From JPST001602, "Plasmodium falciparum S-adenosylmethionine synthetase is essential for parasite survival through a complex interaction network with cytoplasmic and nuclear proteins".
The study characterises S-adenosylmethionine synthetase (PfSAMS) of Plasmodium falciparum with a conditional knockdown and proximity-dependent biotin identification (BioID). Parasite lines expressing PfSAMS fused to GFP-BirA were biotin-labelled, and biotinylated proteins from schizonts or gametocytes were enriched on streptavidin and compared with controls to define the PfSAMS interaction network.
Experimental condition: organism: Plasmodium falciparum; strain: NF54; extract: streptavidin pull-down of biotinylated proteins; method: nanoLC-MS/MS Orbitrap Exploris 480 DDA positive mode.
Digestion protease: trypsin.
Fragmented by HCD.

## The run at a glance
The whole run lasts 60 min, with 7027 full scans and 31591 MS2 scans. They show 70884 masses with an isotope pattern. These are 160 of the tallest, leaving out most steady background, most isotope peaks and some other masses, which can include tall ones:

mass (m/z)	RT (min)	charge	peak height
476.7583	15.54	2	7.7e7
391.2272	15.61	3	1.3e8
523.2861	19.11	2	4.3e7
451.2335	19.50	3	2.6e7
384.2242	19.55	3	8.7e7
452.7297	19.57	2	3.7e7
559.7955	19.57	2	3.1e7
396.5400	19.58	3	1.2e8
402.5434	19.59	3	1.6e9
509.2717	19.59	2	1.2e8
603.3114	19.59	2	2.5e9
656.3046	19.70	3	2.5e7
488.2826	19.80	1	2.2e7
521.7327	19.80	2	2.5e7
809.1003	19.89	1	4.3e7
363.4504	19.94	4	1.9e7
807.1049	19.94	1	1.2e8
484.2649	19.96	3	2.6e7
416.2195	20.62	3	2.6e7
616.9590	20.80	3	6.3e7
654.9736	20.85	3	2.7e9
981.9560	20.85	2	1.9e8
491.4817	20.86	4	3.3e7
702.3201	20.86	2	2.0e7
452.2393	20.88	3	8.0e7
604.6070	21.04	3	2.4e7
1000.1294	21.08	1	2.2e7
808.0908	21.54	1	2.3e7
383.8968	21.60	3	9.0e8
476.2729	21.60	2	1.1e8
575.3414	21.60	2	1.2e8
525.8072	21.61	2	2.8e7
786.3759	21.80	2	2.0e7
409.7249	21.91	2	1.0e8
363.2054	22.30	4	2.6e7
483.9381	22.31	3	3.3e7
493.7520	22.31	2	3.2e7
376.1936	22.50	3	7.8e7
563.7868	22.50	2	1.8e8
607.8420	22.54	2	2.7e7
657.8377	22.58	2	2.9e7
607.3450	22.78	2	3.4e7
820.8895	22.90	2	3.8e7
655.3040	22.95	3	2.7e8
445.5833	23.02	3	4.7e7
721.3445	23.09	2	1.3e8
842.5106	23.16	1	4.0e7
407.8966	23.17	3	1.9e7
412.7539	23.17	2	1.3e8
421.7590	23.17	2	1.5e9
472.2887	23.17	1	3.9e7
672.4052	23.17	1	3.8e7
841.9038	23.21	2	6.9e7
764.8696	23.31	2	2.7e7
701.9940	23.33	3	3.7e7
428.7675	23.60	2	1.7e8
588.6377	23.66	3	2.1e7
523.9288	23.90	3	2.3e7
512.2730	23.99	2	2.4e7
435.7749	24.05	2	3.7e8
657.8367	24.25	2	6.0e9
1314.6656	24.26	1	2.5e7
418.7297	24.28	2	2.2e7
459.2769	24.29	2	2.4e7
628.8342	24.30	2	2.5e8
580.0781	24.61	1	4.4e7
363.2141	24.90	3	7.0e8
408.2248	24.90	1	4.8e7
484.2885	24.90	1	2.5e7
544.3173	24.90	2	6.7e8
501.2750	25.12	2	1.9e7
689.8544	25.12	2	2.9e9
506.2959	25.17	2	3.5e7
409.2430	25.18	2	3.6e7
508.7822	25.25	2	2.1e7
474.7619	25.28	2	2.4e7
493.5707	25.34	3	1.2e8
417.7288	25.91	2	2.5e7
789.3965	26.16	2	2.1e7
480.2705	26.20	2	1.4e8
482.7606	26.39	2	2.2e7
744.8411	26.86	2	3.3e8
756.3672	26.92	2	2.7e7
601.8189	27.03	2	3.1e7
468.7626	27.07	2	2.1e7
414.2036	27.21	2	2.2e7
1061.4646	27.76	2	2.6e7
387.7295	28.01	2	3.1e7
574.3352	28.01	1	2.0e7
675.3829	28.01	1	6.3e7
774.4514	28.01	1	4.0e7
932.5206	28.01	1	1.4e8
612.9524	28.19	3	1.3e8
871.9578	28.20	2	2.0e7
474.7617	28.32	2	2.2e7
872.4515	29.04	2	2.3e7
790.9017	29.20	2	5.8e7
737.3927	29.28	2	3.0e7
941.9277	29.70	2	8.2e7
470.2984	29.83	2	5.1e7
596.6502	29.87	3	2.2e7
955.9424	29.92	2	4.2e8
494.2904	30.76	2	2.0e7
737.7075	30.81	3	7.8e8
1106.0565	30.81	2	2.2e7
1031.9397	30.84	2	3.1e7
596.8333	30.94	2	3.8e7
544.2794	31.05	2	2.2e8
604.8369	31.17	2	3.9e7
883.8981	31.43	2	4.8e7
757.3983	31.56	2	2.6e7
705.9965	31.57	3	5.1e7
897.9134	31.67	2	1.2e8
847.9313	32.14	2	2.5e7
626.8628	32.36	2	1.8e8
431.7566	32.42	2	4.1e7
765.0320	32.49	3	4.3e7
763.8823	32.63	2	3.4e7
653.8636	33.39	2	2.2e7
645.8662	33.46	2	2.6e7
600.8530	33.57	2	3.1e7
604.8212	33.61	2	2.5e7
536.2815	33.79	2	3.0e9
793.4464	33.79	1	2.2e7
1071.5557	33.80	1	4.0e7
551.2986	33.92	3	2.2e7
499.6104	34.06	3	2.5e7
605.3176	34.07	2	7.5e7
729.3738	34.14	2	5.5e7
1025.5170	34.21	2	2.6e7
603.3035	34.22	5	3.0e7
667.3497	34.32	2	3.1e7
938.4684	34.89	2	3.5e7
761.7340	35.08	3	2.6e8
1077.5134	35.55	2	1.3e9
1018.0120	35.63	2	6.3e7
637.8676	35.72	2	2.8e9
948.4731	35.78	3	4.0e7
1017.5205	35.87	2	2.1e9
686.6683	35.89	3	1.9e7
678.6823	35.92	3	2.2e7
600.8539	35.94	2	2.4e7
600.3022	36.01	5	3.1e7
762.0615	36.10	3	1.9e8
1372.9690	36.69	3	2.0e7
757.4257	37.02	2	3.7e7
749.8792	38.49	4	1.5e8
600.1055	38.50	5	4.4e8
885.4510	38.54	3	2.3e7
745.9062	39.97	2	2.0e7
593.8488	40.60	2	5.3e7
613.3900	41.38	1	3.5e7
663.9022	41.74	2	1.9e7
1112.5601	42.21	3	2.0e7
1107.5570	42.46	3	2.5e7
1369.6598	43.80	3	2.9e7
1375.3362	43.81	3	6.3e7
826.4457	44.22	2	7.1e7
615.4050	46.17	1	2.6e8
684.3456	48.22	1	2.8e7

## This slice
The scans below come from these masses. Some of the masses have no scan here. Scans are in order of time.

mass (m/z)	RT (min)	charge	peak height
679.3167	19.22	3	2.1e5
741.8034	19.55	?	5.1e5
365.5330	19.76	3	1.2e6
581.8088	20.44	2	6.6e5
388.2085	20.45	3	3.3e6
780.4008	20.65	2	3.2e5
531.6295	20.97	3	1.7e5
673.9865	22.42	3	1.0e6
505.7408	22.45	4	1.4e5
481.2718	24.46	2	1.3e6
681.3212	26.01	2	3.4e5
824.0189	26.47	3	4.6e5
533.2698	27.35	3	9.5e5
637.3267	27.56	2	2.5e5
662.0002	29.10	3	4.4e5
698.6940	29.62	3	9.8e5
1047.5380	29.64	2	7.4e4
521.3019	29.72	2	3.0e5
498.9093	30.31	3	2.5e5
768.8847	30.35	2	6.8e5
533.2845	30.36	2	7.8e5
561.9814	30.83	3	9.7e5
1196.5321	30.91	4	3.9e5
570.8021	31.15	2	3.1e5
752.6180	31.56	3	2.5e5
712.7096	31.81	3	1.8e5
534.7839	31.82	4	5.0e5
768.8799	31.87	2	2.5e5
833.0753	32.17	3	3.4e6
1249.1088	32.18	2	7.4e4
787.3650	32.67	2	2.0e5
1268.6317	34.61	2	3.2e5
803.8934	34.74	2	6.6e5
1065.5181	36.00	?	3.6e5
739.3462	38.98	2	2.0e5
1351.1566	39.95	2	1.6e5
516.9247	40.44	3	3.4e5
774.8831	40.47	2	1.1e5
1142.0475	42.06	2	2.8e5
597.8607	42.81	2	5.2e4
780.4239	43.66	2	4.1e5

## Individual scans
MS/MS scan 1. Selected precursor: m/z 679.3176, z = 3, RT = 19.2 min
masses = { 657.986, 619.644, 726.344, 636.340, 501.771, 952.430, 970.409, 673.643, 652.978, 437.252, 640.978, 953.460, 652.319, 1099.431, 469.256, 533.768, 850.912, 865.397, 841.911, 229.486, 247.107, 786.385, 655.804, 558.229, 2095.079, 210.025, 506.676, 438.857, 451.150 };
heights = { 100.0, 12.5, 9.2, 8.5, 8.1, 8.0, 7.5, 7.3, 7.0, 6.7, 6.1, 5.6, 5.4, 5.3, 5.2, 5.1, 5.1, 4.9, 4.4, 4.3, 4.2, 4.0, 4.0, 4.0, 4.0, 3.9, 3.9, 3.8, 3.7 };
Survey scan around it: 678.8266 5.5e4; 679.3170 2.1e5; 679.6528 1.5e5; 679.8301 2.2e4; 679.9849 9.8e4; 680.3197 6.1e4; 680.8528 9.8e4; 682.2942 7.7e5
Peak annotations:
* 657.986 = prec-CH4SO 3+
* 726.344 = b6
* 501.771 = y9-CH4SO 2+
* 952.430 = y16-NH3 2+
* 970.409 = b8
* 673.643 = prec-NH3 3+
* 437.252 = y8-CH4SO 2+
* 640.978 = y16 3+
* 469.256 = y8 2+
* 533.768 = y9 2+
* 655.804 = y11 2+
Possible identities:
- DREPIDEDEM[Oxidation]RITSTGR - 60%

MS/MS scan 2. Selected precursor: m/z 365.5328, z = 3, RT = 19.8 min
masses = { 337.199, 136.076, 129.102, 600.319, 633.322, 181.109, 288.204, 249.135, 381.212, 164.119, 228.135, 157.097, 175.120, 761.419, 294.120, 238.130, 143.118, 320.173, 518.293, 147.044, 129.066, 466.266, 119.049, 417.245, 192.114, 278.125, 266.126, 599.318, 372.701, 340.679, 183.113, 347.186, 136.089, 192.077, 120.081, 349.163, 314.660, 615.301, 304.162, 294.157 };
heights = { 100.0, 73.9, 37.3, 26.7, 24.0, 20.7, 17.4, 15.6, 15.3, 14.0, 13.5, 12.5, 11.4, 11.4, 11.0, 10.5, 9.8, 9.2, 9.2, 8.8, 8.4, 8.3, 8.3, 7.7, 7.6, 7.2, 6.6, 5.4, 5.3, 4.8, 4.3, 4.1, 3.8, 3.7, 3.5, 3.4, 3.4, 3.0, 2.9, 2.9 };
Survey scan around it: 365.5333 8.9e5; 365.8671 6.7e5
Peak annotations:
* 136.076 = immonium Y
* 633.322 = y5
* 288.204 = y2
* 381.212 = y6 2+
* 175.120 = y1
* 761.419 = y6
* 518.293 = y4
* 466.266 = y8 2+
* 417.245 = y3
* 372.701 = y6-NH3 2+
Possible identities:
- YGLKDTEIR - 99%

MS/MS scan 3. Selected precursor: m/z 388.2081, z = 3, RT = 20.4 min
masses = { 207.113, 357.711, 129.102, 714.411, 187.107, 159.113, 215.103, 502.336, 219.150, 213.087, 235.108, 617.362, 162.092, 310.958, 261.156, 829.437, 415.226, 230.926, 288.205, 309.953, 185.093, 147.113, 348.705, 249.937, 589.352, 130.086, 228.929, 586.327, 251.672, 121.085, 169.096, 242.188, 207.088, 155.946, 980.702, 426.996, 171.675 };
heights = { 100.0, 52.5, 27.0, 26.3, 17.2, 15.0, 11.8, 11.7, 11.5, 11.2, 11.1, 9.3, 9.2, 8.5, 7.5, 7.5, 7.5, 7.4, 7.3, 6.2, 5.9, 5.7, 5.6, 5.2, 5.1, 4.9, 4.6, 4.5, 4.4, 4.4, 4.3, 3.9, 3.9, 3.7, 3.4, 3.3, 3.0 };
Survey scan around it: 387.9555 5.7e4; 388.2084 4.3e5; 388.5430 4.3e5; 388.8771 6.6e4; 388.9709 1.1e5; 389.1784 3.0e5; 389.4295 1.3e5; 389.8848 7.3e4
Peak annotations:
* 207.113 = a2
* 357.711 = y6 2+
* 129.102 = y1-H2O
* 714.411 = y6
* 187.107 = int VD-CO
* 215.103 = int VD
* 502.336 = y4
* 213.087 = int DP
* 235.108 = b2
* 617.362 = y5
* 261.156 = y2
* 829.437 = y7
* 415.226 = y7 2+
* 185.093 = int DP-CO
* 147.113 = y1
* 348.705 = y6-H2O 2+
* 130.086 = y1-NH3
* 251.672 = y4 2+
* 242.188 = int IK
Possible identities:
- SFVDPDIKNK - 99%

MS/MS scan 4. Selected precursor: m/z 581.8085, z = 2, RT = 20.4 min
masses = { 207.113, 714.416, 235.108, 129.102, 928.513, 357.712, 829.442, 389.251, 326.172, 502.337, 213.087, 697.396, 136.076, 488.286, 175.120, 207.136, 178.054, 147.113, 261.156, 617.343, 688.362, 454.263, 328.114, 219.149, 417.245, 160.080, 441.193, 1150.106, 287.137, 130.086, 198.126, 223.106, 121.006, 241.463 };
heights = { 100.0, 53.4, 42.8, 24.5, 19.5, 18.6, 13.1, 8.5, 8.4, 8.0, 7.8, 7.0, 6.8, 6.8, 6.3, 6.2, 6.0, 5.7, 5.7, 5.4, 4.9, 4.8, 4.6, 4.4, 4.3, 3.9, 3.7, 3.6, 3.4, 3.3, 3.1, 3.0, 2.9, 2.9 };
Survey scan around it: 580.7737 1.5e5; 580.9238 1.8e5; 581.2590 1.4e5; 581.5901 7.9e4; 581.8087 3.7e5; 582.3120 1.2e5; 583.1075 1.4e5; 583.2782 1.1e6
The same neutral mass as scan 3, at another charge and at about the same time. The peaks in common include scan 3's b2, y1, y2, y4, y6, y6 2+ and y7.
Peak annotations:
* 207.113 = a2
* 714.416 = y6
* 235.108 = b2
* 129.102 = y1-H2O
* 928.513 = y8
* 357.712 = y6 2+
* 829.442 = y7
* 389.251 = y3
* 326.172 = int PDI
* 502.337 = y4
* 213.087 = int DP
* 697.396 = y6-NH3
* 147.113 = y1
* 261.156 = y2
* 328.114 = int DPD
* 130.086 = y1-NH3
Possible identities:
- SFVDPDIKNK - 99%

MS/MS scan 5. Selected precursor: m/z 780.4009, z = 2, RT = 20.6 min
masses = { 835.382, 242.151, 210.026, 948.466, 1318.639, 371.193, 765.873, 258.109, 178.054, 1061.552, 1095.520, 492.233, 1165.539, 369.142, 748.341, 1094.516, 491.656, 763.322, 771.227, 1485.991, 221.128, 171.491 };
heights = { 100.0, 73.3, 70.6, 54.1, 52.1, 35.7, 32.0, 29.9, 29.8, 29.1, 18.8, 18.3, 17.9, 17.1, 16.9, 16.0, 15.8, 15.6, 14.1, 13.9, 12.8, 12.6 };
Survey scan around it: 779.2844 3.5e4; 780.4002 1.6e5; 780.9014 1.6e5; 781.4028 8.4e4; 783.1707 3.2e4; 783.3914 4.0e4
Peak annotations:
* 835.382 = y7
* 242.151 = b2
* 948.466 = y8
* 371.193 = b3
* 258.109 = int QE
* 1061.552 = y9
* 492.233 = y4
Possible identities:
- IQEQLISQQSEEK - 99%

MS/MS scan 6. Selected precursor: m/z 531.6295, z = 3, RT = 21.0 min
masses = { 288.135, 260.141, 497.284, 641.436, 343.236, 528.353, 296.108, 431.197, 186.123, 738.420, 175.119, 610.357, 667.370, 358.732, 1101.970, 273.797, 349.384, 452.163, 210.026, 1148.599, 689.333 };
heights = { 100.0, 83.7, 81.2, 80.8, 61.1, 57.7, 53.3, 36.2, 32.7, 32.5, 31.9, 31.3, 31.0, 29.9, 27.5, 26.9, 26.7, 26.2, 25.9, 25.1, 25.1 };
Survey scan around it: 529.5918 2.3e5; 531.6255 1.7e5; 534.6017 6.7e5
Peak annotations:
* 260.141 = b2
* 641.436 = y6
* 343.236 = y3
* 528.353 = y5
* 667.370 = y12 2+
Possible identities:
- MKEVAETYLGKPVK - 90%

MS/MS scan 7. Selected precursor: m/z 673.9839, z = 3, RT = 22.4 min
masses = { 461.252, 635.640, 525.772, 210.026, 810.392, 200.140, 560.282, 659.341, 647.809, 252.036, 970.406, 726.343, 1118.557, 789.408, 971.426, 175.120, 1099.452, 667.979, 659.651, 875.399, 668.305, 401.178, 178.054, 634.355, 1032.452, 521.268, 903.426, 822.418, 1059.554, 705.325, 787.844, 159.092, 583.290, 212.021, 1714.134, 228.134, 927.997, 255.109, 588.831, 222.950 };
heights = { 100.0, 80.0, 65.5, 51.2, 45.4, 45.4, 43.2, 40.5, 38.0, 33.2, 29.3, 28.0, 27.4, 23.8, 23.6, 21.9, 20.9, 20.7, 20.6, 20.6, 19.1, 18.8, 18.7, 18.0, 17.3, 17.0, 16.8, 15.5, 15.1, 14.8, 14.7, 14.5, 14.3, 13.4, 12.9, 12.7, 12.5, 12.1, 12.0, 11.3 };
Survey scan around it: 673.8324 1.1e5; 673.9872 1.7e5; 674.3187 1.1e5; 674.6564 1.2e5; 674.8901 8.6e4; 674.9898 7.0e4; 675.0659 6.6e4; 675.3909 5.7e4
Peak annotations:
* 461.252 = y8 2+
* 635.640 = y16 3+
* 525.772 = y9 2+
* 810.392 = y14 2+
* 647.809 = y11 2+
* 970.406 = b8
* 726.343 = b6
* 175.120 = y1
* 1099.452 = b9
* 667.979 = prec-H2O 3+
* 668.305 = prec-NH3 3+
* 401.178 = b3
* 634.355 = y6
* 521.268 = y5
* 705.325 = y12 2+
* 583.290 = y10 2+
* 255.109 = b2-NH3
Possible identities:
- DREPIDEDEMRITSTGR - 99%

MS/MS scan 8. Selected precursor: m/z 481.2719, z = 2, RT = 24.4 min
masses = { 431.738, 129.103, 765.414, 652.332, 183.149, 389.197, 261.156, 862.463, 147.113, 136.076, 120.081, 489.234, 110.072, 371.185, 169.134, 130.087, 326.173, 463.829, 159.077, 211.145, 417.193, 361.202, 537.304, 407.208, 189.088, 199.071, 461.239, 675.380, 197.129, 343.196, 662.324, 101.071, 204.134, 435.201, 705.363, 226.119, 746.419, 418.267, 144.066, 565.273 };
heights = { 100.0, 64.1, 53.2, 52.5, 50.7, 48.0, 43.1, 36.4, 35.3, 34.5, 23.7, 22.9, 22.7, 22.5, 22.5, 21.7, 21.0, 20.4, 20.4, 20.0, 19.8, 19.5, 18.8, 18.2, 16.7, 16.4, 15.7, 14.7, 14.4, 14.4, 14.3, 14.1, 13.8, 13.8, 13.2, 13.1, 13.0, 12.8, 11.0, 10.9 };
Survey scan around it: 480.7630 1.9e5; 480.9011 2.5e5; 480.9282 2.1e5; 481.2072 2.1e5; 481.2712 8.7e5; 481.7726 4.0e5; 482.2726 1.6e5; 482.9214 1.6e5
Peak annotations:
* 431.738 = y7 2+
* 129.103 = y1-H2O
* 765.414 = y6
* 652.332 = y5
* 183.149 = int PL-CO
* 261.156 = y2
* 862.463 = y7
* 147.113 = y1
* 136.076 = immonium Y
* 489.234 = int PLDY
* 169.134 = a2
* 130.087 = y1-NH3
* 326.173 = int PLD
* 211.145 = int PL
* 537.304 = y4
* 197.129 = b2
Possible identities:
- VPLDYINK - 99%

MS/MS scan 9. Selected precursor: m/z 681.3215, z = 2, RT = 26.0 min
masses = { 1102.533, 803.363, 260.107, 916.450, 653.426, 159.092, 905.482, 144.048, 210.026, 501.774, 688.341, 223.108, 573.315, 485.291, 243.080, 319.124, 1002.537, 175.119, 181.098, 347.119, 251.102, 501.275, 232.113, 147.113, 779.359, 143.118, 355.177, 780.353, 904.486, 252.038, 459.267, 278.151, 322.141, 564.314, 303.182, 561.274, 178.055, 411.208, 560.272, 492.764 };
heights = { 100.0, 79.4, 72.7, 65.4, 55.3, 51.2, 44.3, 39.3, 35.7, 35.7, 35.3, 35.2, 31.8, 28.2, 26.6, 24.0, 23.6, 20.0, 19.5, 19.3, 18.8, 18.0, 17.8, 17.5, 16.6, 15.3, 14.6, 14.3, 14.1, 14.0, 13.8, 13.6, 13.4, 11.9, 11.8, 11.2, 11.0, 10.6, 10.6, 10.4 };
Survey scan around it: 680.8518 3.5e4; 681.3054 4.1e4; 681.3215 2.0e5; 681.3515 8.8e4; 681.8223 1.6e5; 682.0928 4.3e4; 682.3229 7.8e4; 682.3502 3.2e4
Peak annotations:
* 1102.533 = y9
* 803.363 = y7
* 260.107 = b2
* 916.450 = y8
* 159.092 = immonium W
* 688.341 = y6
* 573.315 = y5
* 319.124 = int C[Carbamidomethyl]W-CO
* 175.119 = y1
* 347.119 = int C[Carbamidomethyl]W
* 232.113 = a2
* 459.267 = y4
* 303.182 = y2
Possible identities:
- VC[Carbamidomethyl]WLDDNGVQR - 99%

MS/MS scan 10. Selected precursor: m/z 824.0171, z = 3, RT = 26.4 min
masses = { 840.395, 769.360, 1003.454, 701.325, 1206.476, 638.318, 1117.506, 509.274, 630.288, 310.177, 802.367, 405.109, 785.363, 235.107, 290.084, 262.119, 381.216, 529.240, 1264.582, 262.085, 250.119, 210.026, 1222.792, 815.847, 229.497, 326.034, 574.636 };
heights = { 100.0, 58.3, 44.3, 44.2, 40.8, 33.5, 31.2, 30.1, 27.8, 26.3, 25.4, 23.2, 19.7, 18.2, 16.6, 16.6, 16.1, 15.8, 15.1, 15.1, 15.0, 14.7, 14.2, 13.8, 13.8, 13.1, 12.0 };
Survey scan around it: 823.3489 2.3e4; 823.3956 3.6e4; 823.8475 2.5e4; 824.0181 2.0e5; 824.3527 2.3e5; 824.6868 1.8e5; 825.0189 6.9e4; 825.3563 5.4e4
Peak annotations:
* 840.395 = y7
* 769.360 = y6
* 1003.454 = y8
* 701.325 = b7
* 1206.476 = b11
* 638.318 = y5
* 1117.506 = y9
* 509.274 = y4
* 630.288 = b6
* 310.177 = y2
* 802.367 = b8
* 405.109 = int C[Carbamidomethyl]ED
* 235.107 = int YA
* 290.084 = int C[Carbamidomethyl]E
* 262.119 = int FN
* 381.216 = y3
* 529.240 = b5
* 1264.582 = y10
* 262.085 = int TC[Carbamidomethyl]
Possible identities:
- KNDGNTATC[Carbamidomethyl]EDFNYAMEQAYK - 99%

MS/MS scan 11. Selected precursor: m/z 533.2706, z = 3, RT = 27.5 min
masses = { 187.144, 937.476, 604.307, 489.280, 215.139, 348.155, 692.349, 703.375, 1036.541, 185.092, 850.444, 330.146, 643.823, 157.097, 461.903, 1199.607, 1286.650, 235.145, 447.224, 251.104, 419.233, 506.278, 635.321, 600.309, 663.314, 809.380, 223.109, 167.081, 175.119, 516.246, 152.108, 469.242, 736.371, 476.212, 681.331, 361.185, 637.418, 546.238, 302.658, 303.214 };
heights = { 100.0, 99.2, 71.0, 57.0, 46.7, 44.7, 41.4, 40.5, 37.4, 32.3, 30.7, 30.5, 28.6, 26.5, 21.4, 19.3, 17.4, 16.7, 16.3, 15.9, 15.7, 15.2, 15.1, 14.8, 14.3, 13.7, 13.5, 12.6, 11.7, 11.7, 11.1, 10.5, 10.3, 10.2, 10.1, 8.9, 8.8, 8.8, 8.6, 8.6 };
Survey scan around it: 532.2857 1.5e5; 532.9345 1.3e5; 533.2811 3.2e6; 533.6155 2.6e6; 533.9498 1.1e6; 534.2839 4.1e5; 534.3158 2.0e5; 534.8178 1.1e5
Peak annotations:
* 187.144 = a2
* 937.476 = b9
* 604.307 = y5
* 215.139 = b2
* 850.444 = b8
* 175.119 = y1
* 469.242 = b9 2+
* 476.212 = y4
* 361.185 = y3
* 302.658 = y5 2+
Possible identities:
- TLHADAQLSGKDADR - 99%

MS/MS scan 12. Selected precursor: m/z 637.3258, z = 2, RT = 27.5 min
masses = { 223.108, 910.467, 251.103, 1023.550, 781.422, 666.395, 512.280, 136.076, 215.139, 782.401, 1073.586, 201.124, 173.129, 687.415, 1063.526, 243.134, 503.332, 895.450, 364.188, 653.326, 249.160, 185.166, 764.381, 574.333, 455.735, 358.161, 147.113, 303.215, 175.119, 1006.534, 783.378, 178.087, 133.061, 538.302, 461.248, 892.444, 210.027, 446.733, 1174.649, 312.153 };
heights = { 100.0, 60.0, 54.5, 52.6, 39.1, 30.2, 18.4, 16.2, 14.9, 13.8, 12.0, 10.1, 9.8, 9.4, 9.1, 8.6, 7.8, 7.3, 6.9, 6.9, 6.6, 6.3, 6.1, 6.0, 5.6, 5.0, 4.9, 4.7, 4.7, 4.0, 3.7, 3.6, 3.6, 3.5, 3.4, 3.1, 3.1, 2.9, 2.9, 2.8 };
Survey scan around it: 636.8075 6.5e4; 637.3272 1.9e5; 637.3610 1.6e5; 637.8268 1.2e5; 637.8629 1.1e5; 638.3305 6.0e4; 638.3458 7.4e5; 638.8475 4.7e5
Peak annotations:
* 223.108 = a2
* 910.467 = y7
* 251.103 = b2
* 1023.550 = y8
* 781.422 = y6
* 666.395 = y5
* 512.280 = y8 2+
* 136.076 = immonium Y
* 215.139 = int LE-CO
* 201.124 = int SL
* 173.129 = int SL-CO
* 243.134 = int LE
* 503.332 = y4
* 364.188 = b3
* 455.735 = y7 2+
* 358.161 = int LED
* 147.113 = y1
* 303.215 = y2
* 446.733 = y7-H2O 2+
Possible identities:
- SYLEDYSLRK - 99%

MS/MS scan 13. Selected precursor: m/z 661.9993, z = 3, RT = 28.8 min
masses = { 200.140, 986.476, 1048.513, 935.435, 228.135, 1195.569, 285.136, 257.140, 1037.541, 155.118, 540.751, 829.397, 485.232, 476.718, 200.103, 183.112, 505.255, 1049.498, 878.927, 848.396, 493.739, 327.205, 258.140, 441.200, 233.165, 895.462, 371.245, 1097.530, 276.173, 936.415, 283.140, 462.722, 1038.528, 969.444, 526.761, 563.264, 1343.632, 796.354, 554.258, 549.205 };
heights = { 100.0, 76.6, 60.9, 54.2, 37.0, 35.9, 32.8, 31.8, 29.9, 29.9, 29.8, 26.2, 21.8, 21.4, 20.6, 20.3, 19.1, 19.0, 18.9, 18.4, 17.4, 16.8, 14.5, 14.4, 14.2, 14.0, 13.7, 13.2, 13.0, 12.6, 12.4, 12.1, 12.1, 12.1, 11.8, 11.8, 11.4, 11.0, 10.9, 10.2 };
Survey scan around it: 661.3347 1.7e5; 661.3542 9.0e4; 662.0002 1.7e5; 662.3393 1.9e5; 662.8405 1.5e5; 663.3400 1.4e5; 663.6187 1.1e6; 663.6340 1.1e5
Peak annotations:
* 200.140 = a2
* 986.476 = y8
* 228.135 = b2
* 829.397 = y14 2+
* 485.232 = y8-NH3 2+
* 878.927 = y15 2+
* 493.739 = y8 2+
* 327.205 = b3
* 258.140 = y2-H2O
* 969.444 = y8-NH3
* 1343.632 = y11
Possible identities:
- NLVNSLDEIPPRNDMEK - 90%
Probable second peptide in the scan: KFISLDDGWSR (2+), giving b2 276.173, y4 505.255, y7 848.396, y9 1048.513, y10 1195.569

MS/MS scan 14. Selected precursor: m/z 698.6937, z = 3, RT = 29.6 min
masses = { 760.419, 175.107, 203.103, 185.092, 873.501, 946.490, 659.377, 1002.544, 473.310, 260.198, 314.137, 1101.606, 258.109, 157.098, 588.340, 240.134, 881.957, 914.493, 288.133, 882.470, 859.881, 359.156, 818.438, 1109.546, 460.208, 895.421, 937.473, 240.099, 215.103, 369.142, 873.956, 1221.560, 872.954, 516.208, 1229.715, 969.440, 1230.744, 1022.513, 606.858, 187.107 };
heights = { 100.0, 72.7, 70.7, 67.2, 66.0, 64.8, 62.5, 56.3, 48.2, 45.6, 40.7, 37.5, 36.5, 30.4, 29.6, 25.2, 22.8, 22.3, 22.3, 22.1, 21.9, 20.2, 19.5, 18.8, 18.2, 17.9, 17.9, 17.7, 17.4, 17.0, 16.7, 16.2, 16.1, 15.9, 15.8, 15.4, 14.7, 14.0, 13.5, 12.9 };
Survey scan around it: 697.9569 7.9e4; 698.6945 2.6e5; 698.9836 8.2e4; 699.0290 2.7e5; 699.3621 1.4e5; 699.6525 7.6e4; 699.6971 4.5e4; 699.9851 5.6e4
Peak annotations:
* 760.419 = y8
* 175.107 = a2
* 203.103 = b2
* 185.092 = b2-H2O
* 873.501 = y9
* 946.490 = y17 2+
* 659.377 = y7
* 1002.544 = y10
* 473.310 = y5
* 260.198 = y2
* 314.137 = b3-H2O
* 1101.606 = y11
* 258.109 = int EQ
* 157.098 = int GV
* 588.340 = y6
* 881.957 = y16 2+
* 859.881 = b16-NH3 2+
* 359.156 = int TEQ
* 460.208 = b4
* 937.473 = y17-H2O 2+
* 240.099 = int EQ-H2O
* 1221.560 = b10
* 872.954 = y16-H2O 2+
* 1229.715 = y12
Possible identities:
- TTEQEFEKVELTADGGVIK - 99%

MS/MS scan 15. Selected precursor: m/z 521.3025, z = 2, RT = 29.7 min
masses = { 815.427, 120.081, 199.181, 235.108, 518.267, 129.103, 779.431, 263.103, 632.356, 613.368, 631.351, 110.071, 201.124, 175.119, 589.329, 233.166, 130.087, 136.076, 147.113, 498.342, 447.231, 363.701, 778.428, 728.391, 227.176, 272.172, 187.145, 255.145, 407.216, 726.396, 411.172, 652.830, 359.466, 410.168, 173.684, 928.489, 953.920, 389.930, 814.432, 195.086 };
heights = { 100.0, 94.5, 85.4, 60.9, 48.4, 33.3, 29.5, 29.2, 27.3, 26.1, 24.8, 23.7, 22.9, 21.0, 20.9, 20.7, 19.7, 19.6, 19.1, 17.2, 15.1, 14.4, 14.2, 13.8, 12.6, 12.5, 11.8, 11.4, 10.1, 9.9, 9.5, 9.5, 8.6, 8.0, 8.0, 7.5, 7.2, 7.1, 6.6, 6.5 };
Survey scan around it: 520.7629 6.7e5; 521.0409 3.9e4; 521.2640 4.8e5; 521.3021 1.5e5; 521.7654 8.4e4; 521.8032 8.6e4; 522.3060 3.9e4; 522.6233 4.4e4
Peak annotations:
* 815.427 = y7
* 199.181 = a2
* 613.368 = y5
* 175.119 = y1
* 498.342 = y4
* 728.391 = y6
* 227.176 = b2
* 272.172 = y2
* 255.145 = y2-NH3
Possible identities:
- LISDDIIPR - 99%

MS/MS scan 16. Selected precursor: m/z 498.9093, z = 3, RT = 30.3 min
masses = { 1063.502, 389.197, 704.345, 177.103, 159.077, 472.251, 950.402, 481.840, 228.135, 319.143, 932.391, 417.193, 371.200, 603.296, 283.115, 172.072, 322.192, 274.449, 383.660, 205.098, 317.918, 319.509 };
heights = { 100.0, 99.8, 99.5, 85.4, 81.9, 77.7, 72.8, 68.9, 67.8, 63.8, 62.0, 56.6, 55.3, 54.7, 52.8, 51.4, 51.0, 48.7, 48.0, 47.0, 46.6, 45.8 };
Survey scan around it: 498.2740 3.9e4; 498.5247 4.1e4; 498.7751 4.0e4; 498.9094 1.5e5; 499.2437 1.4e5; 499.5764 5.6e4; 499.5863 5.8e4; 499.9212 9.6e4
Peak annotations:
* 1063.502 = y9
* 704.345 = y6
* 177.103 = y3-H2O 2+
* 472.251 = y4
* 950.402 = y8
* 228.135 = b2
* 319.143 = int NGF
* 932.391 = y8-H2O
* 371.200 = y3
* 603.296 = y5
* 172.072 = int NG
* 205.098 = int GF
Possible identities:
- INGFLDMTMTHSK - 99%

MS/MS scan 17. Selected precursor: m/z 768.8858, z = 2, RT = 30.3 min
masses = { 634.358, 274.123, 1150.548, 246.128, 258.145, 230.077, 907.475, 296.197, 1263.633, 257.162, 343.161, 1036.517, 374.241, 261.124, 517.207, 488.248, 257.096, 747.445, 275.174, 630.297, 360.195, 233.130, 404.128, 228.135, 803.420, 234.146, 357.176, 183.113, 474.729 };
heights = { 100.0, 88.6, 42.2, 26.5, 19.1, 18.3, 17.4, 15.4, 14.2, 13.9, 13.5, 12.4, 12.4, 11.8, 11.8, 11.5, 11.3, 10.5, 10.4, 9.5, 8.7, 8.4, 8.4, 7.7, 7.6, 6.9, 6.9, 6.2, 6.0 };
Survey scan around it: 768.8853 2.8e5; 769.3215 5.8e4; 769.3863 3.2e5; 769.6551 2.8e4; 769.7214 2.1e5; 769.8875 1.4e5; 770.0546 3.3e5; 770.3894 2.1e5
Peak annotations:
* 634.358 = y5
* 274.123 = b2
* 1150.548 = y9
* 246.128 = a2
* 258.145 = y2-NH3
* 907.475 = y7
* 1263.633 = y10
* 257.162 = y2-H2O
* 1036.517 = y8
* 374.241 = y3
* 261.124 = int PY
* 517.207 = int C[Carbamidomethyl]INE
* 488.248 = int PYVQ
* 747.445 = y6
* 275.174 = y2
* 630.297 = b5
* 360.195 = int PYV
* 233.130 = int PY-CO
* 404.128 = int NEC[Carbamidomethyl]
* 228.135 = int IN
* 357.176 = int INE
Possible identities:
- LC[Carbamidomethyl]INEC[Carbamidomethyl]IPYVQK - 99%

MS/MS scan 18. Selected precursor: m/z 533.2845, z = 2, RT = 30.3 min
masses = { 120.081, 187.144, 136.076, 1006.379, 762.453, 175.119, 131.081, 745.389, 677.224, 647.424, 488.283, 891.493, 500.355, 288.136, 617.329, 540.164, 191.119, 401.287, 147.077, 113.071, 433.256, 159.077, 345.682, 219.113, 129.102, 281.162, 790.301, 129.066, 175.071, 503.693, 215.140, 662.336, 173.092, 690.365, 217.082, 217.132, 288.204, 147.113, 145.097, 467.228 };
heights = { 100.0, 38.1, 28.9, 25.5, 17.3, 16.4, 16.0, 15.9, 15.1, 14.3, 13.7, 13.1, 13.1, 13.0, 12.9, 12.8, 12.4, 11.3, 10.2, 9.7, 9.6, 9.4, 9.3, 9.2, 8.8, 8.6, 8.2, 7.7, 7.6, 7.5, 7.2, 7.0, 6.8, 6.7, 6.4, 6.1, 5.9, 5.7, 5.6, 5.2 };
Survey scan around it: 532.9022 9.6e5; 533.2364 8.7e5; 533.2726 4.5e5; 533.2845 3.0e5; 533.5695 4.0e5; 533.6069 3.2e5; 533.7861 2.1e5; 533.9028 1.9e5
Peak annotations:
* 120.081 = immonium F
* 762.453 = y6
* 175.119 = y1
* 647.424 = y5
* 891.493 = y7
* 500.355 = y4
* 401.287 = y3
* 147.077 = a2
* 175.071 = b2
* 288.204 = y2
Possible identities:
- SSEDFVILR - 99%

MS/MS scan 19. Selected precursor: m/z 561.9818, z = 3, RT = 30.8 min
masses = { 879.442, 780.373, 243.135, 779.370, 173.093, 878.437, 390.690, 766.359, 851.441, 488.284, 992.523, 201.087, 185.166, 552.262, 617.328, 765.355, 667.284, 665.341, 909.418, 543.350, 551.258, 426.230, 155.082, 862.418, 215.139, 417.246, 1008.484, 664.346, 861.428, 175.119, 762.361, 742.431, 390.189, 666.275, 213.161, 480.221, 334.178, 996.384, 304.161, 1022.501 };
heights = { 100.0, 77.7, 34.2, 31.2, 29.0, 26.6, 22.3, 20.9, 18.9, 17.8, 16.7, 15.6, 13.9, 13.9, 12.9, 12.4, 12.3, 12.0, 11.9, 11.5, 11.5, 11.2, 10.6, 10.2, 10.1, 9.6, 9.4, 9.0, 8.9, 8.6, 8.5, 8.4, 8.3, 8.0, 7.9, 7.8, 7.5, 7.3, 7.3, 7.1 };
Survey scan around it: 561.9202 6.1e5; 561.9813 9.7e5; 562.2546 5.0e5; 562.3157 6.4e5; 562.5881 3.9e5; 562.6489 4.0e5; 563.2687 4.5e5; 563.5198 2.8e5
Peak annotations:
* 173.093 = a2
* 201.087 = b2
* 543.350 = y5
* 215.139 = y4-NH3 2+
* 742.431 = y15 2+
Possible identities:
- AEGGTDAANLLKPVLSK - 60%

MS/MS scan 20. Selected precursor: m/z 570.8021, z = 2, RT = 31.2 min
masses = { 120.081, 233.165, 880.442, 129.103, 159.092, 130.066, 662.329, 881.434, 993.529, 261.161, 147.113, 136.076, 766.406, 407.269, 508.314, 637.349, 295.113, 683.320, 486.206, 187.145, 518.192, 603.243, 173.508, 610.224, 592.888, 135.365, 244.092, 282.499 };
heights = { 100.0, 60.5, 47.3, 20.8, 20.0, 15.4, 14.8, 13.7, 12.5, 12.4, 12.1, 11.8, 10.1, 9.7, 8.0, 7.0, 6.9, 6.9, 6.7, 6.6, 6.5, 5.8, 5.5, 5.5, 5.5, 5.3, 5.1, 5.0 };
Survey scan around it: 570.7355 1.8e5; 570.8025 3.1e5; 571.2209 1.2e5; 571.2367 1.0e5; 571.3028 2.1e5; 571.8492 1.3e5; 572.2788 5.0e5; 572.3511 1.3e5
Peak annotations:
* 120.081 = immonium F
* 233.165 = a2
* 880.442 = y7
* 129.103 = y1-H2O
* 993.529 = y8
* 261.161 = b2
* 147.113 = y1
* 766.406 = y6
* 407.269 = y3
* 508.314 = y4
* 244.092 = int NE
Possible identities:
- FLNEETFLK - 99%

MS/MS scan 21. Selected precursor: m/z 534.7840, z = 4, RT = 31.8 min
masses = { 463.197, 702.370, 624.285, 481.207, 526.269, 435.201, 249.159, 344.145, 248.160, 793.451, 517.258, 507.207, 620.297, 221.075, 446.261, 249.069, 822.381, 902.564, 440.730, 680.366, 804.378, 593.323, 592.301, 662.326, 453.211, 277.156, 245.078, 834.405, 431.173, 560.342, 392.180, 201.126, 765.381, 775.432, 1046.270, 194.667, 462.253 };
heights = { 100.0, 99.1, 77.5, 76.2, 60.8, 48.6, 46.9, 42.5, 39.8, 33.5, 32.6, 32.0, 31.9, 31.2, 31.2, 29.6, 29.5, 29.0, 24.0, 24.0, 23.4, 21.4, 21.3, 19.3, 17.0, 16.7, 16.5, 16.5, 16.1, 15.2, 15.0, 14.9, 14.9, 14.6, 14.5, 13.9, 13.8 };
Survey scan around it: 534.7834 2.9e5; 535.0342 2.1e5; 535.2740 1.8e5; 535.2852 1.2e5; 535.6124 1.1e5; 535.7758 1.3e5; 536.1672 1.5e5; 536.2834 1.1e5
Peak annotations:
* 702.370 = y12 2+
* 249.159 = a2
* 344.145 = int LDD
* 507.207 = b4
* 620.297 = b5
* 902.564 = y8
* 277.156 = b2
* 560.342 = y5
* 392.180 = b3
Possible identities:
- YLDDLIDEEQTIKDAVKK - 90%

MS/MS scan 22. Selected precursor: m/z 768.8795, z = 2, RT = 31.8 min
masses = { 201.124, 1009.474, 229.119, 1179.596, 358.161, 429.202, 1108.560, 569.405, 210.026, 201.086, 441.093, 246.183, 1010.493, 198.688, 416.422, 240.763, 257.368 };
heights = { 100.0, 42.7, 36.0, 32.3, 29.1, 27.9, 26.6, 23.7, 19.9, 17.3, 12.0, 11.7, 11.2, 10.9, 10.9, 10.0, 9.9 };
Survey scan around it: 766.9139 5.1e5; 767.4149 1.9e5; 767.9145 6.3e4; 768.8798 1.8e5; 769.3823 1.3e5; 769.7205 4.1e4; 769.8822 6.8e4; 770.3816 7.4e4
Peak annotations: no assignments
Possible identities: unknown

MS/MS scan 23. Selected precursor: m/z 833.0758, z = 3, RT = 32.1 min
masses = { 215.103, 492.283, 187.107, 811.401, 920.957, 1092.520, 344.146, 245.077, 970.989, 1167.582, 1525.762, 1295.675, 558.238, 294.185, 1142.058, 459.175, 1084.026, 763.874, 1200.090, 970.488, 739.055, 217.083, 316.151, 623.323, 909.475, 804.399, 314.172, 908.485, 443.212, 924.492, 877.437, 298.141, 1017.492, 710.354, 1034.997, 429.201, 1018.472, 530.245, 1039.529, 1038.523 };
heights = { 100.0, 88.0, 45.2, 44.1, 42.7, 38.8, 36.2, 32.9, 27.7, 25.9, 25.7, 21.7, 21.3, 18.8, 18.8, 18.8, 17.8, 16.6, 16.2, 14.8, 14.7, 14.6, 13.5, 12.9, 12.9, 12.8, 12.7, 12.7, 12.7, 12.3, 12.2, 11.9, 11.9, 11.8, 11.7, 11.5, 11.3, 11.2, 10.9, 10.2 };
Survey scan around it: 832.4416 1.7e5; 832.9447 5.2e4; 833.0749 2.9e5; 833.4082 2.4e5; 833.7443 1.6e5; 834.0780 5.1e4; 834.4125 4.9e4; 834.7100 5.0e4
Peak annotations:
* 215.103 = b2
* 492.283 = y4
* 187.107 = a2
* 811.401 = y7
* 920.957 = y16 2+
* 1092.520 = y19 2+
* 344.146 = int VDE
* 245.077 = int DE
* 970.989 = y17 2+ 13C
* 1167.582 = y10
* 1525.762 = y13
* 1295.675 = y11
* 558.238 = b5
* 294.185 = y2
* 1142.058 = y20 2+
* 459.175 = int DVDE
* 1084.026 = y19-NH3 2+
* 970.488 = y17 2+
* 217.083 = int SE
* 316.151 = int EVS
* 623.323 = y5
* 804.399 = y14-NH3 2+
* 314.172 = b3
* 443.212 = int VDEV
* 924.492 = y8
* 877.437 = y15 2+
* 298.141 = int EVS-H2O
* 710.354 = y6
* 1034.997 = y18 2+
* 429.201 = b4
* 530.245 = a5
* 1039.529 = y9 13C
* 1038.523 = y9
Possible identities:
- VDVDEVSEVTEKENITSMPTFK - 99%

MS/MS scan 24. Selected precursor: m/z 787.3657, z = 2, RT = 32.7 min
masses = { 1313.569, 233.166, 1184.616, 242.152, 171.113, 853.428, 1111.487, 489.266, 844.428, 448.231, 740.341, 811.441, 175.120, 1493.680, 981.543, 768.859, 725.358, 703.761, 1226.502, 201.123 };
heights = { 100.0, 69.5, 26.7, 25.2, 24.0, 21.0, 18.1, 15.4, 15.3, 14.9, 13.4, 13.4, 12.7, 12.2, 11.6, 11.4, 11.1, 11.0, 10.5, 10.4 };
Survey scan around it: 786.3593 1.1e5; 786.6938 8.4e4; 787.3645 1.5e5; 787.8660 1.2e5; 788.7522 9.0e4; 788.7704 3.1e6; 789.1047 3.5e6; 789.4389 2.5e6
Peak annotations:
* 1313.569 = y10
* 233.166 = a2
* 853.428 = y6
* 448.231 = y3
* 740.341 = y5
* 175.120 = y1
* 201.123 = int IS
Possible identities:
- FISDEELYESWR - 99%

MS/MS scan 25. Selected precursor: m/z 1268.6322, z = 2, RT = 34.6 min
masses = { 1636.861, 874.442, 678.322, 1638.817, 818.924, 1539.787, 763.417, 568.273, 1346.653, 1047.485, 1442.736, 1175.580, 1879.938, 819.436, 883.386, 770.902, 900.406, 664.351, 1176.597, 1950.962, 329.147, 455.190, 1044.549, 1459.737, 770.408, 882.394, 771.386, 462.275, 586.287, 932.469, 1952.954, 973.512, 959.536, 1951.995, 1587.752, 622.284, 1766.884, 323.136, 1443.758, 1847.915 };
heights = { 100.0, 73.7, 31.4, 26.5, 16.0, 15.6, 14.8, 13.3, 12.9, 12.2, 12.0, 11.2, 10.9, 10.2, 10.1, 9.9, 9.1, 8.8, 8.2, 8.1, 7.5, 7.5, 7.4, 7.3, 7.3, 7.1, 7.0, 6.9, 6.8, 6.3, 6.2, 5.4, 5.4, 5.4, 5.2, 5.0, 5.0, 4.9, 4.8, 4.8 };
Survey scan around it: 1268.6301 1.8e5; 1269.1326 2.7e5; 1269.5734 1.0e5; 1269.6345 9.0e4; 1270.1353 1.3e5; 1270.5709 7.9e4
Peak annotations:
* 1636.861 = y15
* 874.442 = y7
* 678.322 = y5
* 818.924 = y15 2+
* 1539.787 = y14
* 568.273 = b5-H2O
* 1442.736 = y13
* 1175.580 = y10
* 1879.938 = y17
* 883.386 = b8-NH3
* 900.406 = b8
* 664.351 = y12-H2O 2+
* 1950.962 = y18
* 455.190 = b4-H2O
* 1044.549 = y9
* 770.408 = y14 2+
* 882.394 = b8-H2O
* 462.275 = int PPPGI
* 586.287 = b5
* 973.512 = y8
Possible identities:
- ETQNLANEPPPGIMAVPVPENYR - 90%

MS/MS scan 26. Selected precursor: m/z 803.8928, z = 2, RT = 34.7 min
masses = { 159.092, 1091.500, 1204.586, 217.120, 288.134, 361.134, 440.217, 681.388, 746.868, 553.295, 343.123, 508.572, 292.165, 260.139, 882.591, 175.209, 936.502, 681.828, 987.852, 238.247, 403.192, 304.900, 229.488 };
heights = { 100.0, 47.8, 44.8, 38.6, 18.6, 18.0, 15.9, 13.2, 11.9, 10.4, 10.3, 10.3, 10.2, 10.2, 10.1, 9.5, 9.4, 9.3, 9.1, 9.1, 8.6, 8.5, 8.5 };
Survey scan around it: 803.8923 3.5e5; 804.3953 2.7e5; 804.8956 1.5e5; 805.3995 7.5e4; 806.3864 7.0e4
Peak annotations:
* 159.092 = immonium W
* 1091.500 = b10
* 1204.586 = b11
* 217.120 = y2
* 288.134 = int WT
* 361.134 = b4
* 553.295 = int PDLNI
* 343.123 = b4-H2O
* 292.165 = int YK
* 260.139 = int WT-CO
* 403.192 = y3
Possible identities:
- SDSAYKPDLNIWTP - 90%

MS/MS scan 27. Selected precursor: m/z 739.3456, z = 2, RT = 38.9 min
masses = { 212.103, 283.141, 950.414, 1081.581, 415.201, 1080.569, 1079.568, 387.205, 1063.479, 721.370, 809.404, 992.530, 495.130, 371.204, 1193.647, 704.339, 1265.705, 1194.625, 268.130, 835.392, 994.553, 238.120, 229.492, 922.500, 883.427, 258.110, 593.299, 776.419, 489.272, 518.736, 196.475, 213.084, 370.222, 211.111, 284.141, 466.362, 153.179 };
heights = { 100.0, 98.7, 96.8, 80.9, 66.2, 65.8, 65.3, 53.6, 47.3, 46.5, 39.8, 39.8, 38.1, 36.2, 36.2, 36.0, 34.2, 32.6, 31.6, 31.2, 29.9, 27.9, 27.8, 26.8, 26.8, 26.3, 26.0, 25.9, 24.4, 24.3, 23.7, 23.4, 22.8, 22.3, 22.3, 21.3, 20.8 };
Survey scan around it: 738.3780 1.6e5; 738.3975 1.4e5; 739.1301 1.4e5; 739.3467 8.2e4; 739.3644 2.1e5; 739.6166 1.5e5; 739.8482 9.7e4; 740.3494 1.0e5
Against scan 16, this peptide measures about 17.03 Da lighter. Recurring here: scan 16's y3, y6, y8 and y9. Moved by the same mass: scan 16's b2 to 211.111.
Peak annotations:
* 950.414 = y8
* 415.201 = b4
* 387.205 = a4
* 1063.479 = y9
* 371.204 = y3
* 704.339 = y6
* 268.130 = b3
* 835.392 = y7
* 211.111 = b2
Possible identities:
- IN[Ammonia-loss]GFLDMTMTHSK - 70%

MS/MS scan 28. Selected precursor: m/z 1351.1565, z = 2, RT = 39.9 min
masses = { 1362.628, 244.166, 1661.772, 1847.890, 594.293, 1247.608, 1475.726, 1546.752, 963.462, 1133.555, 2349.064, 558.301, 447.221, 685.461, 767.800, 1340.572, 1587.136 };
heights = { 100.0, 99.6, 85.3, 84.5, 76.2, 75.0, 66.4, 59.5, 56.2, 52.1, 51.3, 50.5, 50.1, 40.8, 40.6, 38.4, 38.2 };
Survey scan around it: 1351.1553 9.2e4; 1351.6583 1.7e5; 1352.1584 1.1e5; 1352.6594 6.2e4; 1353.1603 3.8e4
Peak annotations:
* 1362.628 = y12
* 244.166 = y2
* 1661.772 = y15
* 1847.890 = y17
* 594.293 = b5-H2O
* 1247.608 = y11
* 1475.726 = y13
* 1546.752 = y14
* 963.462 = y8
* 1133.555 = y10
* 447.221 = b4-H2O
Possible identities:
- LYTSFIESVDALDNGINQYEGQPK - 90%

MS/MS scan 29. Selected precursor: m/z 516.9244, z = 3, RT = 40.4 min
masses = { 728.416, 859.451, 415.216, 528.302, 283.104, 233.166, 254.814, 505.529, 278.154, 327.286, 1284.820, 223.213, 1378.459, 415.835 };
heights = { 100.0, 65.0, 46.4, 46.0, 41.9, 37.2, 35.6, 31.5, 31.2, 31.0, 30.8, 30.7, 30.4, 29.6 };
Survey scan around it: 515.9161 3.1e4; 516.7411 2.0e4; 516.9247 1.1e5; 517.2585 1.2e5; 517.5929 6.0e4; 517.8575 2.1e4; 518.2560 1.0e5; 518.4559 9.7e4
Peak annotations:
* 728.416 = y6
* 859.451 = y7
* 415.216 = y3
* 528.302 = y4
* 283.104 = b3-H2O
* 278.154 = y2
Possible identities:
- EGNEFLMSILHMK - 90%

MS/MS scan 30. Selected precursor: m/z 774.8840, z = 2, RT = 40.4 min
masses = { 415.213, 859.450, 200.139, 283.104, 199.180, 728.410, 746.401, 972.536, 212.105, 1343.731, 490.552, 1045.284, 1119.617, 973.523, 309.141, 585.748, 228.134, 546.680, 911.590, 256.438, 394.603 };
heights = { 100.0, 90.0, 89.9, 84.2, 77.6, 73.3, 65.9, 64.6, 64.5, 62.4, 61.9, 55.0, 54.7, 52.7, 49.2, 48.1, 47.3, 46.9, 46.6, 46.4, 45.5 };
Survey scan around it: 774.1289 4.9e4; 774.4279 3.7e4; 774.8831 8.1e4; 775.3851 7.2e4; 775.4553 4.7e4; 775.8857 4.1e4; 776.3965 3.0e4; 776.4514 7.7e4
The same neutral mass as scan 29, at another charge and at about the same time. Recurring here: that scan's y3, y6 and y7.
Peak annotations:
* 415.213 = y3
* 859.450 = y7
* 283.104 = b3-H2O
* 728.410 = y6
* 972.536 = y8
* 1119.617 = y9
Possible identities:
- EGNEFLMSILHMK - 90%

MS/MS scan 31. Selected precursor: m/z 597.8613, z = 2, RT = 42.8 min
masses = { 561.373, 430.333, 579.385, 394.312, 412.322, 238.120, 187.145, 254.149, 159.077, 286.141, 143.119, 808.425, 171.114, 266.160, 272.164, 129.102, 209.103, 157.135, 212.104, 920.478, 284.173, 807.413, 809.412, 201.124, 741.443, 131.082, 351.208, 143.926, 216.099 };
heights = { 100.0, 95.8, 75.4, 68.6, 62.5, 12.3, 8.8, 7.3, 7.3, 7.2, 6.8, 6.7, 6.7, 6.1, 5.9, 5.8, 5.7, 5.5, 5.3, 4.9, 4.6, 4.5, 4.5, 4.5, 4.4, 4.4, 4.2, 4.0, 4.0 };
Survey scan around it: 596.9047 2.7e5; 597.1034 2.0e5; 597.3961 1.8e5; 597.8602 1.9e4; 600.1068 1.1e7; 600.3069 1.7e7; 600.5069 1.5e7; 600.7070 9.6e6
Peak annotations: no assignments
Possible identities: no peptide assigned

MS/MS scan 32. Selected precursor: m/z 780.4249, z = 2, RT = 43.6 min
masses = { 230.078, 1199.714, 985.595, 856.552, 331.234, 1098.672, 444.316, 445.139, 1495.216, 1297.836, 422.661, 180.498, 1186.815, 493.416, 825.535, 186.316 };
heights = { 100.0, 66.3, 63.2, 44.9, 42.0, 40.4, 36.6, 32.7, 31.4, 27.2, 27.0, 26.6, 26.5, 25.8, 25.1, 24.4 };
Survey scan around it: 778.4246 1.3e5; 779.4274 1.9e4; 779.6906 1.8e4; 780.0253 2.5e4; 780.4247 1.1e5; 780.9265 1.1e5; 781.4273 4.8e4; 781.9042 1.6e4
Peak annotations:
* 230.078 = b2
* 1199.714 = y11
* 985.595 = y9
* 856.552 = y8
* 331.234 = y3
* 1098.672 = y10
* 444.316 = y4
* 445.139 = b4-NH3
Possible identities:
- NDMTLEEGLLLALK - 99%

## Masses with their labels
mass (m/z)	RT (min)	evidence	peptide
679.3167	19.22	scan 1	DREPIDEDEM[Oxidation]RITSTGR (uncertain)
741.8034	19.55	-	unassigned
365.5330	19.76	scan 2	YGLKDTEIR
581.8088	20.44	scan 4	SFVDPDIKNK
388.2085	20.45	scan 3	SFVDPDIKNK
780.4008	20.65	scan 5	IQEQLISQQSEEK
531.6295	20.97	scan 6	MKEVAETYLGKPVK
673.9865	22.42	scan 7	DREPIDEDEMRITSTGR
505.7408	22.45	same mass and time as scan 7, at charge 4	DREPIDEDEMRITSTGR
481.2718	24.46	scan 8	VPLDYINK
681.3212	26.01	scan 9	VC[Carbamidomethyl]WLDDNGVQR
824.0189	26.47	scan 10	KNDGNTATC[Carbamidomethyl]EDFNYAMEQAYK
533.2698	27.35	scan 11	TLHADAQLSGKDADR
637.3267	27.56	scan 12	SYLEDYSLRK
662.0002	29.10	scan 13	NLVNSLDEIPPRNDMEK
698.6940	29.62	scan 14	TTEQEFEKVELTADGGVIK
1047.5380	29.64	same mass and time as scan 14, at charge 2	TTEQEFEKVELTADGGVIK
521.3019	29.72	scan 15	LISDDIIPR
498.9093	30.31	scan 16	INGFLDMTMTHSK
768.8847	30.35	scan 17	LC[Carbamidomethyl]INEC[Carbamidomethyl]IPYVQK
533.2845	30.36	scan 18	SSEDFVILR
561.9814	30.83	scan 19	AEGGTDAANLLKPVLSK (uncertain)
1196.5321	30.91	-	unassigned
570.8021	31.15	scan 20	FLNEETFLK
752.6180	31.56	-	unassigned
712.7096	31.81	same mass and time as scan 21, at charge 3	YLDDLIDEEQTIKDAVKK
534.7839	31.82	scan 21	YLDDLIDEEQTIKDAVKK
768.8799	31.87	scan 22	unassigned
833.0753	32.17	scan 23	VDVDEVSEVTEKENITSMPTFK
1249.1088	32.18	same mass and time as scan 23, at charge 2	VDVDEVSEVTEKENITSMPTFK
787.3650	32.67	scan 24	FISDEELYESWR
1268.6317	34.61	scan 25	ETQNLANEPPPGIMAVPVPENYR
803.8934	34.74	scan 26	SDSAYKPDLNIWTP
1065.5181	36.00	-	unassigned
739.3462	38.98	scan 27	IN[Ammonia-loss]GFLDMTMTHSK (uncertain)
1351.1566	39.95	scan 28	LYTSFIESVDALDNGINQYEGQPK
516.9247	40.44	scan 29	EGNEFLMSILHMK
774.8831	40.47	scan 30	EGNEFLMSILHMK
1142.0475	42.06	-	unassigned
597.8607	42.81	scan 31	unassigned
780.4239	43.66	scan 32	NDMTLEEGLLLALK